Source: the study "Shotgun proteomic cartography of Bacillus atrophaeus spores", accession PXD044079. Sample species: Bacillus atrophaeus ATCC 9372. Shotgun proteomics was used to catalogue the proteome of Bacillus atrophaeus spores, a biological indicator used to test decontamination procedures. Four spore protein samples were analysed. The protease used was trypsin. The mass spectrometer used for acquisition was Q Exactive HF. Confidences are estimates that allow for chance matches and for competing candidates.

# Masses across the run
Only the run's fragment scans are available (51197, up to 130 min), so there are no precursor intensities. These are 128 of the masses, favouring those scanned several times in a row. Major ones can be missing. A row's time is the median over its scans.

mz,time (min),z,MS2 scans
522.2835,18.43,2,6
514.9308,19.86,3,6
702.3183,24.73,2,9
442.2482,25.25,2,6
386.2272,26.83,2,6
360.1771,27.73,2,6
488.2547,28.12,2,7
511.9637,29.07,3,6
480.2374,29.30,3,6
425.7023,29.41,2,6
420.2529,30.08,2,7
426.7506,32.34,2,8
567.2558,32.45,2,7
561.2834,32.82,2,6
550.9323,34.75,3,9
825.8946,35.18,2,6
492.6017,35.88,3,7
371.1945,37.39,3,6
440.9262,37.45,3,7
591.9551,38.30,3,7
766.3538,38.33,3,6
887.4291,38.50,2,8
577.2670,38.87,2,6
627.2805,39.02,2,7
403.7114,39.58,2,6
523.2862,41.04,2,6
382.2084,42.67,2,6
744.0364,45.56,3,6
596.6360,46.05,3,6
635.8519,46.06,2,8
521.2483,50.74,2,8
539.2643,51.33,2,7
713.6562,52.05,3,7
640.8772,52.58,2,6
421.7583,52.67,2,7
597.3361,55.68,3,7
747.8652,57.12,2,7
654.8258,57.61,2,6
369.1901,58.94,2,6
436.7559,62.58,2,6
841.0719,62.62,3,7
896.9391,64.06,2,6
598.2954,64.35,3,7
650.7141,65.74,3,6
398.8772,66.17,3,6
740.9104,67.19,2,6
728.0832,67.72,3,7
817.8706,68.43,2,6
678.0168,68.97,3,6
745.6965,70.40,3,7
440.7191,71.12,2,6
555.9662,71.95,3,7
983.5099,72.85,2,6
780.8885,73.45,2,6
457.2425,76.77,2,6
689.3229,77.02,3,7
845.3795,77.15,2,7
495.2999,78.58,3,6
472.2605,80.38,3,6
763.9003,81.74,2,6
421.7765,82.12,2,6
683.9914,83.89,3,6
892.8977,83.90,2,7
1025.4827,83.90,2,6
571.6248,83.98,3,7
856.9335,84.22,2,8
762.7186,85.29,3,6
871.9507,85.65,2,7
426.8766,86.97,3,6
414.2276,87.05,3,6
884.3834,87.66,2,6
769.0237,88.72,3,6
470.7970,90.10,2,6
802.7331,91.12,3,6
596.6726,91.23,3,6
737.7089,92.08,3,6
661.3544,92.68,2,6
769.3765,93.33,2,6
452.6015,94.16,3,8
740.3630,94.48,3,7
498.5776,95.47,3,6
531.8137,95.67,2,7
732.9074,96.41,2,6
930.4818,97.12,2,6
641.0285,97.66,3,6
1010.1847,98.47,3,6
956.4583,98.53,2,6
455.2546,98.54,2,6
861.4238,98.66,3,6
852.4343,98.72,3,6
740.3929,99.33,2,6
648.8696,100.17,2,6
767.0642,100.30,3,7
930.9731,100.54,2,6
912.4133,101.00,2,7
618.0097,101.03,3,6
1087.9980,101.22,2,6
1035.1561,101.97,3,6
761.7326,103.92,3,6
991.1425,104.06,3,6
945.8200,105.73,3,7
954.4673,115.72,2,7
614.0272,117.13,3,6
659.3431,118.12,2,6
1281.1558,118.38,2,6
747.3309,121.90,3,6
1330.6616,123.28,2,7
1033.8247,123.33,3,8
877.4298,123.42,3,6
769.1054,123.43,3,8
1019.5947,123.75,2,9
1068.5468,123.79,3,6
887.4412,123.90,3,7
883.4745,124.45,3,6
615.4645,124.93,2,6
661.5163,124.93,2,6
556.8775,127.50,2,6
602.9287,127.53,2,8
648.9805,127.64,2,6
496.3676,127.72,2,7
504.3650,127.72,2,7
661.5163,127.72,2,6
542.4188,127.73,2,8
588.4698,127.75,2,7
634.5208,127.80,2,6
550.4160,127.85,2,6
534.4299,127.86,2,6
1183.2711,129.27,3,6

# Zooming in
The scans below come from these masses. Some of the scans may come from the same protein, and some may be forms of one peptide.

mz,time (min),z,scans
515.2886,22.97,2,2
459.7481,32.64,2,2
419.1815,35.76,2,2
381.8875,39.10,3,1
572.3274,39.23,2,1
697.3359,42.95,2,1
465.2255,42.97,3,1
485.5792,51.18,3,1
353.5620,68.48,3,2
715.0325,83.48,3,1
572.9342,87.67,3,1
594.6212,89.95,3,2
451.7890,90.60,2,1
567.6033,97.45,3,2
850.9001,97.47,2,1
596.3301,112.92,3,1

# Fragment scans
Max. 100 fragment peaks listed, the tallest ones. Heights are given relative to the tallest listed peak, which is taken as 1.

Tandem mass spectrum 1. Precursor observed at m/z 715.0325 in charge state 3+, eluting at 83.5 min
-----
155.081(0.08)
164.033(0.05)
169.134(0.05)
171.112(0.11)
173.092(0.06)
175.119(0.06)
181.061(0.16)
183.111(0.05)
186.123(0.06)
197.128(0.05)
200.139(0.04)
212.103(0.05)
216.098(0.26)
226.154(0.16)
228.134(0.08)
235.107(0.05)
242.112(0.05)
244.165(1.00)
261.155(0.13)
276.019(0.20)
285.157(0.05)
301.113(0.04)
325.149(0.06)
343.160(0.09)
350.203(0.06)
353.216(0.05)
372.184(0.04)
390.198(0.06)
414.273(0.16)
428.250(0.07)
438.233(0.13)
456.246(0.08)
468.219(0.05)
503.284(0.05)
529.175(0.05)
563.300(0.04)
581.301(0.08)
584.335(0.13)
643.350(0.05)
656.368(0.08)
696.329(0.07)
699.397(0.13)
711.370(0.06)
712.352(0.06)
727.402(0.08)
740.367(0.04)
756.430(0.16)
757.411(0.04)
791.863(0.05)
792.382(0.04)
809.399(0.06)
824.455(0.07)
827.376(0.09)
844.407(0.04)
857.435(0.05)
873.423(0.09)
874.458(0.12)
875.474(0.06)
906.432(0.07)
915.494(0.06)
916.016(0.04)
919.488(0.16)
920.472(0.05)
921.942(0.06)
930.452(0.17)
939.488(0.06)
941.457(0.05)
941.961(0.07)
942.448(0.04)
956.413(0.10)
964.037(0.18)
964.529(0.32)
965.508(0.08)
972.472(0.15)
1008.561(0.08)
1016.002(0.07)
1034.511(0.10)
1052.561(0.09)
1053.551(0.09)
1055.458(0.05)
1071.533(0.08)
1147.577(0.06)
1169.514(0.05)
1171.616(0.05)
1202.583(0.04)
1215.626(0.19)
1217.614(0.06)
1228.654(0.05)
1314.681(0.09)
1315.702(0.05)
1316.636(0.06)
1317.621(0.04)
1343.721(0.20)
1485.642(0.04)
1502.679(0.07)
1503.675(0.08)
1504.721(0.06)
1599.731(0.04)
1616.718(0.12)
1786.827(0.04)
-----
Suggested sequence: LGINGENMVYLDLSHKDPK - almost certain
Protein: succinate dehydrogenase (sdhA, A0ABM5M012)
Marked peaks: [(171.112, "b2"), (226.154, "y2-H2O"), (244.165, "y2"), (301.113, "NGE internal"), (438.233, "b5-NH3"), (468.219, "SHKD internal"), (711.370, "y6"), (824.455, "y7"), (873.423, "y15²⁺"), (921.942, "y16-NH3²⁺"), (930.452, "y16²⁺"), (939.488, "y8"), (941.457, "b17-H2O²⁺"), (941.961, "b17-NH3²⁺"), (1052.561, "y9"), (1215.626, "y10"), (1314.681, "y11"), (1502.679, "b14-NH3"), (1503.675, "b14-NH3 iso1")]

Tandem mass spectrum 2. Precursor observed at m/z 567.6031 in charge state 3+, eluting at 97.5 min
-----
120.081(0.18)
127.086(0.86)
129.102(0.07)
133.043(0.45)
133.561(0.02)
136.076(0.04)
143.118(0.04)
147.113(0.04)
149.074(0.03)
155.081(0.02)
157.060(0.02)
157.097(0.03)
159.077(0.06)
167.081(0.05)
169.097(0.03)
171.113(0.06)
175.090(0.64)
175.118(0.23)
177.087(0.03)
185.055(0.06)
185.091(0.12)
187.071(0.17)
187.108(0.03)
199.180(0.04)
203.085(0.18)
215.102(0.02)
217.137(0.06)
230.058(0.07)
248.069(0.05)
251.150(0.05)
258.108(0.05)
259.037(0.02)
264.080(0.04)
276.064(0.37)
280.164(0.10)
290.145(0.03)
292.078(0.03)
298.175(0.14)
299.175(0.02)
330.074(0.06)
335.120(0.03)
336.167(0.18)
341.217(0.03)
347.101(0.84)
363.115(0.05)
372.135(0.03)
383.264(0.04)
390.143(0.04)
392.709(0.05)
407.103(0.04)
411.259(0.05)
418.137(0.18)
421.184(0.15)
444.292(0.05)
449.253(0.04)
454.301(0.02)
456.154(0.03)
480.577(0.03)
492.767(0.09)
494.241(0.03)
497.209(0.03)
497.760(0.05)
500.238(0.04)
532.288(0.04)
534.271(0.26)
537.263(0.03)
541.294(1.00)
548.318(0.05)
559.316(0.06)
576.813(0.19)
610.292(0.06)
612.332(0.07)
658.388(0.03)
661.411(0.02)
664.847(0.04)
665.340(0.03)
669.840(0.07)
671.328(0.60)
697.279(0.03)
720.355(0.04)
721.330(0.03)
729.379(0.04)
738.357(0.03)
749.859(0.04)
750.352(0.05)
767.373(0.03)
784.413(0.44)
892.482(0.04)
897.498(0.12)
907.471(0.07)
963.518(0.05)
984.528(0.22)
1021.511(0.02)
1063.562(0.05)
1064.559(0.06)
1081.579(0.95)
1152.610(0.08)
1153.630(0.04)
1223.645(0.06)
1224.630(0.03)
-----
Suggested sequence: AMC(+57.02)DAAPSIIHLMDR - almost certain
Protein: succinate dehydrogenase (sdhA, A0ABM5M012)
Marked peaks: [(133.043, "imm. C(cam)"), (157.097, "PS-CO internal"), (159.077, "DA-CO internal"), (167.081, "PS-H2O internal"), (169.097, "AP internal"), (175.090, "a2"), (175.118, "y1"), (185.091, "PS internal"), (187.071, "DA internal"), (203.085, "b2"), (248.069, "C(+57.02)D-CO internal"), (251.150, "IH internal"), (258.108, "DAA internal"), (264.080, "MC(+57.02)-CO internal"), (276.064, "C(+57.02)D internal"), (280.164, "PSI-H2O internal"), (290.145, "y2"), (292.078, "MC(+57.02) internal"), (298.175, "PSI internal"), (335.120, "a3"), (336.167, "y5²⁺"), (347.101, "C(+57.02)DA internal"), (363.115, "b3"), (392.709, "y6²⁺"), (407.103, "MC(+57.02)D internal"), (411.259, "PSII internal"), (418.137, "C(+57.02)DAA internal"), (421.184, "y3"), (449.253, "y7²⁺"), (492.767, "y8²⁺"), (500.238, "y13³⁺"), (532.288, "y9-H2O²⁺"), (534.271, "y4"), (541.294, "y9²⁺"), (548.318, "PSIIH internal"), (576.813, "y10²⁺"), (612.332, "y11²⁺"), (669.840, "y12²⁺"), (671.328, "y5"), (749.859, "y13²⁺"), (784.413, "y6"), (897.498, "y7"), (984.528, "y8"), (1063.562, "y9-H2O"), (1064.559, "y9-NH3"), (1081.579, "y9"), (1152.610, "y10"), (1223.645, "y11")]

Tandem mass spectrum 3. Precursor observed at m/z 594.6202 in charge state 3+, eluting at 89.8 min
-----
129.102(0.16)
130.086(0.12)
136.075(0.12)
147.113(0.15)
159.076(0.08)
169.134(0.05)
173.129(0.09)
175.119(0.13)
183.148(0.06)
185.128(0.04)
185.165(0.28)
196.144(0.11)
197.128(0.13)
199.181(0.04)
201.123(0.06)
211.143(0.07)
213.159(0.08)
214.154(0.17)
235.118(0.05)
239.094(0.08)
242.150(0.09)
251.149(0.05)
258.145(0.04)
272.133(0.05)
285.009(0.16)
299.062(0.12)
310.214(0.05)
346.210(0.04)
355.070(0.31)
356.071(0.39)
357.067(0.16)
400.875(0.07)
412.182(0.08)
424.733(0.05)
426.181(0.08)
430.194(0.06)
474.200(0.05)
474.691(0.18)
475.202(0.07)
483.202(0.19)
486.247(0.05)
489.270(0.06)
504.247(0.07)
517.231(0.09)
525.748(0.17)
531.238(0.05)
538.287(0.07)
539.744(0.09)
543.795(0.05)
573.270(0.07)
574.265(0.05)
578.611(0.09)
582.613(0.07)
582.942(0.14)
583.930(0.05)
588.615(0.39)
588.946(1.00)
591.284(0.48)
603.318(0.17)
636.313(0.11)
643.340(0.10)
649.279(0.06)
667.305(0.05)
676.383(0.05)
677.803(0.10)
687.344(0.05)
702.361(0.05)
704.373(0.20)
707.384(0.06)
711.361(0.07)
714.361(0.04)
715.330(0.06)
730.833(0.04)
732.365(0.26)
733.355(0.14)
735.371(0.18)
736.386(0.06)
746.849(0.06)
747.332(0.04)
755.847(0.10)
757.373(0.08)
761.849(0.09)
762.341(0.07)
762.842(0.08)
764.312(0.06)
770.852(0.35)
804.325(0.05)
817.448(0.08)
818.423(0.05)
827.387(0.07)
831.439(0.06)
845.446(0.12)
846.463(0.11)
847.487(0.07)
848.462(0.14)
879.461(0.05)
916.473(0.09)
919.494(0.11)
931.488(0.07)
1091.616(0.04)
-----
Suggested sequence: not identified

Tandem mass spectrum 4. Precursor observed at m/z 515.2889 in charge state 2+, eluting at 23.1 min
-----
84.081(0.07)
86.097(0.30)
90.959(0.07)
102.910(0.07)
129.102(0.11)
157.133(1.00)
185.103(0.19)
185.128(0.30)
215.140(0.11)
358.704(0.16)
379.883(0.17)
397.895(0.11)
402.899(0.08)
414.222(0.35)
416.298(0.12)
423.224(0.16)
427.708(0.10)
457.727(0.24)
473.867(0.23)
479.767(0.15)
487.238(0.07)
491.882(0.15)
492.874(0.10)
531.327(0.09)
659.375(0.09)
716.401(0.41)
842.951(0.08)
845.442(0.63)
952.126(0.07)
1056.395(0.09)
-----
Suggested sequence: AIEGGADKIR - almost certain
Protein: 4-hydroxy-3-methylbut-2-en-1-yl diphosphate synthase (flavodoxin) (ispG, A0ABM5LZ20)
Marked peaks: [(84.081, "imm. K-NH3"), (86.097, "imm. L/I"), (157.133, "a2"), (185.128, "b2"), (358.704, "y7²⁺"), (414.222, "y8-H2O²⁺"), (416.298, "y3"), (423.224, "y8²⁺"), (479.767, "y9²⁺"), (531.327, "y4"), (659.375, "y6"), (716.401, "y7"), (845.442, "y8")]

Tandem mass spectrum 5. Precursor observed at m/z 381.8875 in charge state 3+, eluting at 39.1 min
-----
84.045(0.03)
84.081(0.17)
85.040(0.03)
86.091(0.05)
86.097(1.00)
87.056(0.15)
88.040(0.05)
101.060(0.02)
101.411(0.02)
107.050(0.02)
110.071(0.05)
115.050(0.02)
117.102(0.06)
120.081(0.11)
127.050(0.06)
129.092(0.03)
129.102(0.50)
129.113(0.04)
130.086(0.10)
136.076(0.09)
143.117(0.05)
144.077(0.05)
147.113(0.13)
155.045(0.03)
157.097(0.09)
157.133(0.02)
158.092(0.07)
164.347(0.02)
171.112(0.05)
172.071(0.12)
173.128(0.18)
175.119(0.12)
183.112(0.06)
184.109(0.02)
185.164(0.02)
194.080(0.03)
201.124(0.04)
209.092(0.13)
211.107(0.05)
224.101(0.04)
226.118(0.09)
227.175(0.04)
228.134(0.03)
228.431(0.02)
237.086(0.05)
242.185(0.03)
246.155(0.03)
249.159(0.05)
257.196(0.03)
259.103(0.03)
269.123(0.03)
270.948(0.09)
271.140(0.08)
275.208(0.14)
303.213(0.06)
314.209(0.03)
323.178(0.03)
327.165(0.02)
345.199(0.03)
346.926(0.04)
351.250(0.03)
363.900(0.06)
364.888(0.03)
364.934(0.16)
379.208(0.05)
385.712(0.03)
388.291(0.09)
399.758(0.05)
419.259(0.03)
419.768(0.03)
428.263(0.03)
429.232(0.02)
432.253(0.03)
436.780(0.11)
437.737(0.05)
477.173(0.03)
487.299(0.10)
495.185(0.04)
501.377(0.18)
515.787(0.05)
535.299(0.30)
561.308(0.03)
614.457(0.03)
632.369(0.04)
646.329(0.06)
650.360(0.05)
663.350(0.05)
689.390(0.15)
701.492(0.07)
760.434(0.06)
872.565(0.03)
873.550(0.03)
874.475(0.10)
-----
Suggested sequence: IGVNAGSLEKR - almost certain
Protein: 4-hydroxy-3-methylbut-2-en-1-yl diphosphate synthase (flavodoxin) (ispG, A0ABM5LZ20)
Marked peaks: [(84.045, "imm. E-H2O"), (84.081, "imm. K-NH3"), (86.097, "imm. L/I"), (87.056, "imm. N"), (129.113, "imm. R"), (143.117, "a2"), (158.092, "y1-NH3"), (171.112, "b2"), (175.119, "y1"), (242.185, "a3"), (271.140, "GVN internal"), (303.213, "y2"), (345.199, "y6²⁺"), (429.232, "y8-NH3²⁺"), (432.253, "y3"), (437.737, "y8²⁺"), (515.787, "y10²⁺"), (632.369, "y5"), (689.390, "y6"), (760.434, "y7"), (874.475, "y8")]

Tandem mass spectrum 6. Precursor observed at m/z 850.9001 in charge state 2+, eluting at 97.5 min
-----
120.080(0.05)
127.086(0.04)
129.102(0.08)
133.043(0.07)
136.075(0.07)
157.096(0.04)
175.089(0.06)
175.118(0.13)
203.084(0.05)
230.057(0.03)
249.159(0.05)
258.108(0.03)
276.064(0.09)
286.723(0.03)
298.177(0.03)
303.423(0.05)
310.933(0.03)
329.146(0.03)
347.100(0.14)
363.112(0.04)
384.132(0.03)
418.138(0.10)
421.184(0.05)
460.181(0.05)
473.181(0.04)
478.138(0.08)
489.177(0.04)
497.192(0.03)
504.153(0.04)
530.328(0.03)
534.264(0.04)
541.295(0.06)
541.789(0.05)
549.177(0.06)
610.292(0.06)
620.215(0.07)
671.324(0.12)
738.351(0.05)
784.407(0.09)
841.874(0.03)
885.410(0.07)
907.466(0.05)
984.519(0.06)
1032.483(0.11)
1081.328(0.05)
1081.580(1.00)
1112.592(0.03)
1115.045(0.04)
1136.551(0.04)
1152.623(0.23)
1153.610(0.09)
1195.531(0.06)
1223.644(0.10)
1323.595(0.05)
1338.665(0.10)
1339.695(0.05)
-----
Same neutral mass as scan 2, at another charge and at about the same time. Recurring here: that scan's y4, y5, y6, y8, y9, y9²⁺, y10 and y11.
Suggested sequence: AMC(+57.02)DAAPSIIHLMDR - almost certain
Protein: succinate dehydrogenase (sdhA, A0ABM5M012)
Marked peaks: [(133.043, "imm. C(cam)"), (175.089, "a2"), (175.118, "y1"), (203.084, "b2"), (258.108, "DAA internal"), (276.064, "C(+57.02)D internal"), (347.100, "C(+57.02)DA internal"), (363.112, "b3"), (418.138, "C(+57.02)DAA internal"), (421.184, "y3"), (478.138, "b4"), (534.264, "y4"), (541.295, "y9²⁺"), (549.177, "b5"), (620.215, "b6"), (671.324, "y5"), (784.407, "y6"), (841.874, "parent-H2O²⁺"), (984.519, "y8"), (1081.580, "y9"), (1152.623, "y10"), (1223.644, "y11"), (1338.665, "y12")]
Probable co-eluting peptide: TMM(+15.99)QYFFQSSNFR, 2+, precursor 851.87. Ions: y5 610.292, y6 738.351, y7 885.410, y8 1032.483, y10 1323.595

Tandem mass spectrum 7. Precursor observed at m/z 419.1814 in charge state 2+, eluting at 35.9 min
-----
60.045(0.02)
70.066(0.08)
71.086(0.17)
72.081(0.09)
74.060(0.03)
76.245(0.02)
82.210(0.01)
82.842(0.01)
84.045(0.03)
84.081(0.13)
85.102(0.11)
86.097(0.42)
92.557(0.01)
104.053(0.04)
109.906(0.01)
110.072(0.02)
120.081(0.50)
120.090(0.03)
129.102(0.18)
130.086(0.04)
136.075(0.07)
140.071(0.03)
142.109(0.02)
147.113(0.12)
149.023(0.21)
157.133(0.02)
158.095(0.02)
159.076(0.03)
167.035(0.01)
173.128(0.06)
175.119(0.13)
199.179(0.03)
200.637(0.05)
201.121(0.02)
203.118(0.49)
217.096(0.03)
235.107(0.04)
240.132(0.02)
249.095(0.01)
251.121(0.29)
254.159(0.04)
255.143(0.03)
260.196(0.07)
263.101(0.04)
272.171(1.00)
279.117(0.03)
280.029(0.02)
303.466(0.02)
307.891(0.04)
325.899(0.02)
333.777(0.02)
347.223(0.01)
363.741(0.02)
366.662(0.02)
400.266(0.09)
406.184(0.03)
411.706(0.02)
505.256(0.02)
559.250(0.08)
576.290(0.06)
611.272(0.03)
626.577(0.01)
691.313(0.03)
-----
Suggested sequence: FMGDDPR - highly likely
Protein: succinate dehydrogenase (sdhA, A0ABM5M012)
Marked peaks: [(70.066, "imm. P"), (104.053, "imm. M"), (120.081, "imm. F"), (158.095, "y1-NH3"), (175.119, "y1"), (251.121, "a2"), (254.159, "y2-H2O"), (255.143, "y2-NH3"), (272.171, "y2"), (279.117, "b2"), (559.250, "y5")]

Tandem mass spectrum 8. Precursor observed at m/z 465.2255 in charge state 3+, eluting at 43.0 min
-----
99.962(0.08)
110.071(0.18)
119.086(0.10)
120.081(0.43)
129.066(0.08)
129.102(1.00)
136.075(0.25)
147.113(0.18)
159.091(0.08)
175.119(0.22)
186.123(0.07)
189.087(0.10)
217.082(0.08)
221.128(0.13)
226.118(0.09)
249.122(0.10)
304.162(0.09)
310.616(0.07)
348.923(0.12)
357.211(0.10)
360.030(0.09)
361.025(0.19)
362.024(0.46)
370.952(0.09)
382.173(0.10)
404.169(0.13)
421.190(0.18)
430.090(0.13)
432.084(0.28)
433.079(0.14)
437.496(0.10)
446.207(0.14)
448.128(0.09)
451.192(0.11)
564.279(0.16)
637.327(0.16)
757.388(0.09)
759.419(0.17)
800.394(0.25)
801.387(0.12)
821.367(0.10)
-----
Suggested sequence: TDDKIQELM(+15.99)ER - highly likely
Protein: succinate dehydrogenase (sdhA, A0ABM5M012)
Marked peaks: [(175.119, "y1"), (189.087, "a2"), (217.082, "b2"), (304.162, "y2"), (451.192, "y3"), (564.279, "y4"), (821.367, "y6")]

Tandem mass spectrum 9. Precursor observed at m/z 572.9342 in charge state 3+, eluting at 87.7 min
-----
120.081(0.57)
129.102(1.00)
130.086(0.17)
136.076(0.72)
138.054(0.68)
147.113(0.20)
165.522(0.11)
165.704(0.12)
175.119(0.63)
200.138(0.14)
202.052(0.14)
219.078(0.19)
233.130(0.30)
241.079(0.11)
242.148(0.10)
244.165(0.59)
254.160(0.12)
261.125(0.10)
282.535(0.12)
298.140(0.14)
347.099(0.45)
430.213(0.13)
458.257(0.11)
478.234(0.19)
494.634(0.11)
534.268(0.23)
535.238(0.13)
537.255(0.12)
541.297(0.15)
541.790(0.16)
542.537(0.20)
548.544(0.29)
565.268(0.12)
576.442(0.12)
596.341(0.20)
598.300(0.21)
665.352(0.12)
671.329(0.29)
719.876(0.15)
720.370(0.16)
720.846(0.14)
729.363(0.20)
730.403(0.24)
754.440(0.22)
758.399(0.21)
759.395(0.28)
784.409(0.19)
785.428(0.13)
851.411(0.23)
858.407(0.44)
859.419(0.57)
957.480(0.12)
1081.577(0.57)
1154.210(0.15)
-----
Compared with scan 2, the neutral mass is about 15.99 Da heavier. Recurring here: that scan's y1, y4, y5, y6, y9 and y9²⁺. Moved by the same mass: that scan's b2 to 219.078.
Suggested sequence: AM(+15.99)C(+57.02)DAAPSIIHLMDR - highly likely
Protein: succinate dehydrogenase (sdhA, A0ABM5M012)
Marked peaks: [(175.119, "y1"), (219.078, "b2"), (534.268, "y4"), (541.297, "y9²⁺"), (671.329, "y5"), (784.409, "y6"), (1081.577, "y9")]

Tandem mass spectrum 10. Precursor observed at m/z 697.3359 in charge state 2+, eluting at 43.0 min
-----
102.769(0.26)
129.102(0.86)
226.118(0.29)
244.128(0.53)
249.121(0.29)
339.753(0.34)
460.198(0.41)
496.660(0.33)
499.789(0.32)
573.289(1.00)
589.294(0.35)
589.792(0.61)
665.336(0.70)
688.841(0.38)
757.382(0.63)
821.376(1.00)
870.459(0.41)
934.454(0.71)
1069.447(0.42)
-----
Suggested sequence: TDDKIQELM(+15.99)ER - highly likely
Protein: succinate dehydrogenase (sdhA, A0ABM5M012)
Marked peaks: [(460.198, "b4"), (573.289, "b5"), (589.294, "y9²⁺"), (757.382, "y6-CH4SO"), (821.376, "y6"), (870.459, "y7-CH4SO"), (934.454, "y7")]

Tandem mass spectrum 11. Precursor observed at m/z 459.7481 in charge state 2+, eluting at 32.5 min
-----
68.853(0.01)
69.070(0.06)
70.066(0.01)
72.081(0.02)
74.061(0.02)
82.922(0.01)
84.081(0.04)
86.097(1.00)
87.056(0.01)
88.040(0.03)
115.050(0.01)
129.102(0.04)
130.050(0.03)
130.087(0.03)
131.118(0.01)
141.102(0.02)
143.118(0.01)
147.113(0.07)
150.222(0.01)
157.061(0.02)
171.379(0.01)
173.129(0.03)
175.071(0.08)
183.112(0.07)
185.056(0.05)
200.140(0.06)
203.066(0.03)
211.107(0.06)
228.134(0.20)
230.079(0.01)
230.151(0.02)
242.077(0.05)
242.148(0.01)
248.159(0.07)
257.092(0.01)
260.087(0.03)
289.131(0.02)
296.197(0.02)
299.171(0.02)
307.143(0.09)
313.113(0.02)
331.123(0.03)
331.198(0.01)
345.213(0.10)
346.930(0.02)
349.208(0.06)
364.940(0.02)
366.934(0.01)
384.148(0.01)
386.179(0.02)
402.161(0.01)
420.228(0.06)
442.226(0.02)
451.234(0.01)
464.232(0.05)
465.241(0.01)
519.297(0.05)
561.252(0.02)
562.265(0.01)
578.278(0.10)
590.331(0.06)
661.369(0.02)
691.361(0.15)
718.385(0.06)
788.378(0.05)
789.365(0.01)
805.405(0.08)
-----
Suggested sequence: ININDTTK - almost certain
Protein: succinate dehydrogenase (sdhA, A0ABM5M012)
Marked peaks: [(74.061, "imm. T"), (84.081, "imm. K-NH3"), (86.097, "imm. L/I"), (87.056, "imm. N"), (88.040, "imm. D"), (129.102, "y1-H2O"), (130.087, "y1-NH3"), (147.113, "y1"), (200.140, "a2"), (211.107, "b2-NH3"), (228.134, "b2"), (230.079, "ND internal"), (230.151, "y2-H2O"), (248.159, "y2"), (331.198, "y3-H2O"), (349.208, "y3"), (451.234, "parent-NH3²⁺"), (464.232, "y4"), (561.252, "y5-NH3"), (578.278, "y5"), (691.361, "y6"), (788.378, "y7-NH3"), (805.405, "y7")]
Probable co-eluting peptide: DSGAAVIC(+57.02)K, 2+, precursor 460.73. Ions: b2 203.066, b3 260.087, y2 307.143, b4 331.123, b5 402.161, y3 420.228, y4 519.297, y5 590.331, y6 661.369

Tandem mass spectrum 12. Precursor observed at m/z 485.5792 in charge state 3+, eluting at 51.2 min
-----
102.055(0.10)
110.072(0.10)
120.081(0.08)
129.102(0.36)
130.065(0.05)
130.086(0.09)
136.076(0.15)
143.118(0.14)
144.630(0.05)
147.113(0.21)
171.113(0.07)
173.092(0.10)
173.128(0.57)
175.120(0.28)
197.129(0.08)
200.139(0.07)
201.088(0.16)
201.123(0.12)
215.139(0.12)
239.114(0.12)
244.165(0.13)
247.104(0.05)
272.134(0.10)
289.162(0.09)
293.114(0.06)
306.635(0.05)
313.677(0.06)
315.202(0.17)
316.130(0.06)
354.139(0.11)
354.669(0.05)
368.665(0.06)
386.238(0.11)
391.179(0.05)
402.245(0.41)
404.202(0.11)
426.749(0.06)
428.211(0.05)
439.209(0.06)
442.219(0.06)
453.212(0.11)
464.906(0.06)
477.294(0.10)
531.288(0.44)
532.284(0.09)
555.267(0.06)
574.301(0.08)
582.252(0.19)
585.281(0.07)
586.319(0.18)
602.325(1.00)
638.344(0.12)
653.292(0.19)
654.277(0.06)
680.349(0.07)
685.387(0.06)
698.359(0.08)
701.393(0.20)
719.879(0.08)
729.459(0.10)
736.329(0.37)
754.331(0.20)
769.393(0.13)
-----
Suggested sequence: THDVEATVAEINR - almost certain
Protein: 4-hydroxy-3-methylbut-2-en-1-yl diphosphate synthase (flavodoxin) (ispG, A0ABM5LZ20)
Marked peaks: [(102.055, "imm. E"), (110.072, "imm. H"), (143.118, "VA-CO internal"), (171.113, "VA internal"), (173.092, "AT internal"), (173.128, "TV-CO internal"), (175.120, "y1"), (201.088, "EA internal"), (201.123, "TV internal"), (239.114, "b2"), (272.134, "y2-NH3"), (289.162, "y2"), (354.139, "b3"), (368.665, "b7-H2O²⁺"), (402.245, "y3"), (428.211, "AEIN internal"), (453.212, "b4"), (531.288, "y4"), (582.252, "b5"), (602.325, "y5"), (653.292, "b6"), (701.393, "y6"), (736.329, "b7-H2O"), (754.331, "b7")]
Probable co-eluting peptide: FAHAASLAVAEAPAK, 3+, precursor 485.26. Ions: y1 147.113, y3 315.202, y4 386.238, b6 585.281, y6 586.319, y7 685.387, b7 698.359

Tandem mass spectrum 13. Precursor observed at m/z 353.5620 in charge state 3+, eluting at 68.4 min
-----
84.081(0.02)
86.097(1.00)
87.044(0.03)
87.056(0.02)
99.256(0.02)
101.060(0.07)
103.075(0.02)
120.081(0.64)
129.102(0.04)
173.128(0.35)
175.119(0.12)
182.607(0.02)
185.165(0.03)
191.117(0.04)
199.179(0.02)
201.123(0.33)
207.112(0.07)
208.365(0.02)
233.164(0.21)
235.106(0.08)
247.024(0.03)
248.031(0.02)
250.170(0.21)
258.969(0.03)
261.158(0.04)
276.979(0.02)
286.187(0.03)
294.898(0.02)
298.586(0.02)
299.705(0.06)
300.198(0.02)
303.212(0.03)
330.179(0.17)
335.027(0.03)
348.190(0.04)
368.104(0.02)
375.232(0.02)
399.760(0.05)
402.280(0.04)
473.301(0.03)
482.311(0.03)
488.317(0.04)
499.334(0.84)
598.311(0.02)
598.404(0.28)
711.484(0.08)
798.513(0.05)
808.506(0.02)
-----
Suggested sequence: LFSIVPVKR - almost certain
Protein: succinate dehydrogenase (sdhA, A0ABM5M012)
Marked peaks: [(84.081, "imm. K-NH3"), (86.097, "imm. L/I"), (120.081, "imm. F"), (173.128, "SI-CO internal"), (175.119, "y1"), (201.123, "SI internal"), (207.112, "FS-CO internal"), (233.164, "a2"), (235.106, "FS internal"), (250.170, "y4²⁺"), (261.158, "b2"), (286.187, "y2-NH3"), (299.705, "y5²⁺"), (303.212, "y2"), (330.179, "b3-H2O"), (348.190, "b3"), (399.760, "y7²⁺"), (402.280, "y3"), (473.301, "y8²⁺"), (482.311, "y4-NH3"), (499.334, "y4"), (598.404, "y5"), (711.484, "y6"), (798.513, "y7")]

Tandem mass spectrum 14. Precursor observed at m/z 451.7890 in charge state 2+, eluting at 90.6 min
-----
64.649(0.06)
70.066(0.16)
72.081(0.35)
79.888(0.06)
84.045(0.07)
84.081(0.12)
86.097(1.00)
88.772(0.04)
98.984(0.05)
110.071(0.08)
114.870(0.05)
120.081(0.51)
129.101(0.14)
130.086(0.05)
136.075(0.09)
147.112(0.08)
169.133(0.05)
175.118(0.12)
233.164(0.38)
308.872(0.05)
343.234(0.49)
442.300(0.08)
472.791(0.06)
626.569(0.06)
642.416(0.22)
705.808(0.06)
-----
Against scan 13, the neutral mass is about 156.10 Da lighter. Moved by the same mass: that scan's y2 to 147.112 (y1 here), y4 to 343.234 (y3 here), y5 to 442.300 (y4 here), y7 to 642.416 (y6 here).
Suggested sequence: LFSIVPVK - more likely than not
Protein: succinate dehydrogenase (sdhA, A0ABM5M012), if the peptide is right
Marked peaks: [(70.066, "imm. P"), (72.081, "imm. V"), (84.081, "imm. K-NH3"), (86.097, "imm. L/I"), (120.081, "imm. F"), (129.101, "y1-H2O"), (130.086, "y1-NH3"), (147.112, "y1"), (233.164, "a2"), (343.234, "y3"), (442.300, "y4"), (642.416, "y6")]

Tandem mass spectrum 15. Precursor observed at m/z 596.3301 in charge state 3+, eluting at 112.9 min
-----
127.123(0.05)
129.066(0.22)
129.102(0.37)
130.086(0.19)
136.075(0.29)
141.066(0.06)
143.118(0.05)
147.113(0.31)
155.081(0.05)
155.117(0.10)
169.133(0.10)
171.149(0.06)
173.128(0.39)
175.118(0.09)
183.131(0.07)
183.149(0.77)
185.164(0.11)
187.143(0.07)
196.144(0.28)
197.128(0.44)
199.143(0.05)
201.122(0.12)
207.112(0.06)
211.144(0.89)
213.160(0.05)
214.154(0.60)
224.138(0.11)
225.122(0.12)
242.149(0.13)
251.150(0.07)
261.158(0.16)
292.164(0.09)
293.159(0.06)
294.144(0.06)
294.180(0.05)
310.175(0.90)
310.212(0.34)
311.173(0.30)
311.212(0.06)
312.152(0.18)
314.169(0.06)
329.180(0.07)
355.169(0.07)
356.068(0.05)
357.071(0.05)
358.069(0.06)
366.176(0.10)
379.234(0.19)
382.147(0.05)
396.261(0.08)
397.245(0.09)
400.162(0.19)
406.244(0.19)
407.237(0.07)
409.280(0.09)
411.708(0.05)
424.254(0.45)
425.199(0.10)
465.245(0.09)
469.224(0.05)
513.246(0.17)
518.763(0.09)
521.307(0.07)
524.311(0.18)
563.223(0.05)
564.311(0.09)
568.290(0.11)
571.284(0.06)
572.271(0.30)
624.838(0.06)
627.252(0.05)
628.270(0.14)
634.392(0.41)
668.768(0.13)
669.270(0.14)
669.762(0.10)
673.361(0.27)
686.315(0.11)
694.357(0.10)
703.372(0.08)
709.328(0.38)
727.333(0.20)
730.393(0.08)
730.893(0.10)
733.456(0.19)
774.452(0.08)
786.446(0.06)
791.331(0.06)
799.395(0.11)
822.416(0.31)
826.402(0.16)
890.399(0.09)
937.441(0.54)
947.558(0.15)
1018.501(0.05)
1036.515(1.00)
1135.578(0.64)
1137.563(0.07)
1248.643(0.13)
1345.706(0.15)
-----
Suggested sequence: QISIPLVVDIHFDYK - almost certain
Protein: 4-hydroxy-3-methylbut-2-en-1-yl diphosphate synthase (flavodoxin) (ispG, A0ABM5LZ20)
Marked peaks: [(129.102, "y1-H2O"), (130.086, "y1-NH3"), (136.075, "imm. Y"), (147.113, "y1"), (171.149, "VV-CO internal"), (173.128, "IS-CO internal"), (183.149, "IP-CO internal"), (185.164, "LV-CO internal"), (199.143, "VV internal"), (201.122, "IS internal"), (211.144, "IP internal"), (213.160, "LV internal"), (214.154, "a2"), (224.138, "b2-H2O"), (225.122, "b2-NH3"), (242.149, "b2"), (251.150, "IH internal"), (292.164, "y2-H2O"), (310.175, "y2"), (310.212, "PLV internal"), (311.173, "b3-H2O"), (312.152, "b3-NH3"), (314.169, "VVD internal"), (329.180, "b3"), (355.169, "y5²⁺"), (366.176, "DIH internal"), (400.162, "HFD internal"), (409.280, "PLVV internal"), (411.708, "y6²⁺"), (424.254, "b4-H2O"), (425.199, "y3"), (465.245, "VDIH internal"), (469.224, "y7²⁺"), (513.246, "DIHF internal"), (518.763, "y8²⁺"), (521.307, "b5-H2O"), (524.311, "PLVVD internal"), (563.223, "HFDY internal"), (568.290, "y9²⁺"), (572.271, "y4"), (624.838, "y10²⁺"), (634.392, "b6-H2O"), (673.361, "y11²⁺"), (709.328, "y5"), (730.393, "b13-H2O²⁺"), (730.893, "b13-NH3²⁺"), (733.456, "b7-H2O"), (822.416, "y6"), (937.441, "y7"), (947.558, "b9-H2O"), (1018.501, "y8-H2O"), (1036.515, "y8"), (1135.578, "y9"), (1248.643, "y10"), (1345.706, "y11")]

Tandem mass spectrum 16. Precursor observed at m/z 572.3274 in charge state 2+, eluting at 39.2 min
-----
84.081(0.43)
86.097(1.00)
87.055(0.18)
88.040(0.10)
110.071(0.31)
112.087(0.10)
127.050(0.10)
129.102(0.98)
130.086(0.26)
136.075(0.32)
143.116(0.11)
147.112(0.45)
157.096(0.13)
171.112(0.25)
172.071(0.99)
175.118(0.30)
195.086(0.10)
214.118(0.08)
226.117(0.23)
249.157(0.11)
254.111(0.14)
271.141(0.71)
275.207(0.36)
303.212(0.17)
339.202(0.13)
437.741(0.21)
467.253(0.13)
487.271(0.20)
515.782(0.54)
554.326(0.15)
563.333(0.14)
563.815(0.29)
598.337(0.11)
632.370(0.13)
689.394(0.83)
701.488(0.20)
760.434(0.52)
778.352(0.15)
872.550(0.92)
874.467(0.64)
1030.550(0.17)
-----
The same neutral mass as scan 5, at another charge and at about the same time. Recurring here: scan 5's y1, y2, y5, y6, y7, y8, y8²⁺ and y10²⁺.
Suggested sequence: IGVNAGSLEKR - almost certain
Protein: 4-hydroxy-3-methylbut-2-en-1-yl diphosphate synthase (flavodoxin) (ispG, A0ABM5LZ20)
Marked peaks: [(84.081, "imm. K-NH3"), (86.097, "imm. L/I"), (87.055, "imm. N"), (112.087, "imm. R-NH3"), (129.102, "GV-CO internal"), (143.116, "a2"), (157.096, "GV internal"), (171.112, "b2"), (175.118, "y1"), (214.118, "VN internal"), (271.141, "GVN internal"), (303.212, "y2"), (437.741, "y8²⁺"), (487.271, "y9²⁺"), (515.782, "y10²⁺"), (563.815, "parent-NH3²⁺"), (632.370, "y5"), (689.394, "y6"), (760.434, "y7"), (874.467, "y8"), (1030.550, "y10")]

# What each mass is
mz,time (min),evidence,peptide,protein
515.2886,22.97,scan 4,AIEGGADKIR,ispG
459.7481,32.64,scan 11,ININDTTK,sdhA
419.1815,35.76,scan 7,FMGDDPR,sdhA
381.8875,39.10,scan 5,IGVNAGSLEKR,ispG
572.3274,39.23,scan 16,IGVNAGSLEKR,ispG
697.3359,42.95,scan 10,TDDKIQELM(+15.99)ER,sdhA
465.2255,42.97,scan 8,TDDKIQELM(+15.99)ER,sdhA
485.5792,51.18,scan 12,THDVEATVAEINR,ispG
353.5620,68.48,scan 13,LFSIVPVKR,sdhA
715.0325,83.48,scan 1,LGINGENMVYLDLSHKDPK,sdhA
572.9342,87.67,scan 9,AM(+15.99)C(+57.02)DAAPSIIHLMDR,sdhA
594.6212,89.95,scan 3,no label,-
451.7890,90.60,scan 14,LFSIVPVK (uncertain),"sdhA, if the peptide is right"
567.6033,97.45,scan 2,AMC(+57.02)DAAPSIIHLMDR,sdhA
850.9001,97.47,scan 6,AMC(+57.02)DAAPSIIHLMDR,sdhA
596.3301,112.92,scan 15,QISIPLVVDIHFDYK,ispG

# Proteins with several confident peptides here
- Scans 1, 2, 6, 7, 8, 9, 10, 11 and 13: 6 peptides of succinate dehydrogenase (sdhA, A0ABM5M012). These scans cover residues 31-39, 84-98, 301-319, 335-341, 475-485 and 489-496 of its 586 residues. Scan 14 may belong here too.
- Scans 4, 5, 12, 15 and 16: 4 peptides of 4-hydroxy-3-methylbut-2-en-1-yl diphosphate synthase (flavodoxin) (ispG, A0ABM5LZ20). These scans cover residues 36-48, 76-90, 95-104 and 132-142 of its 370 residues.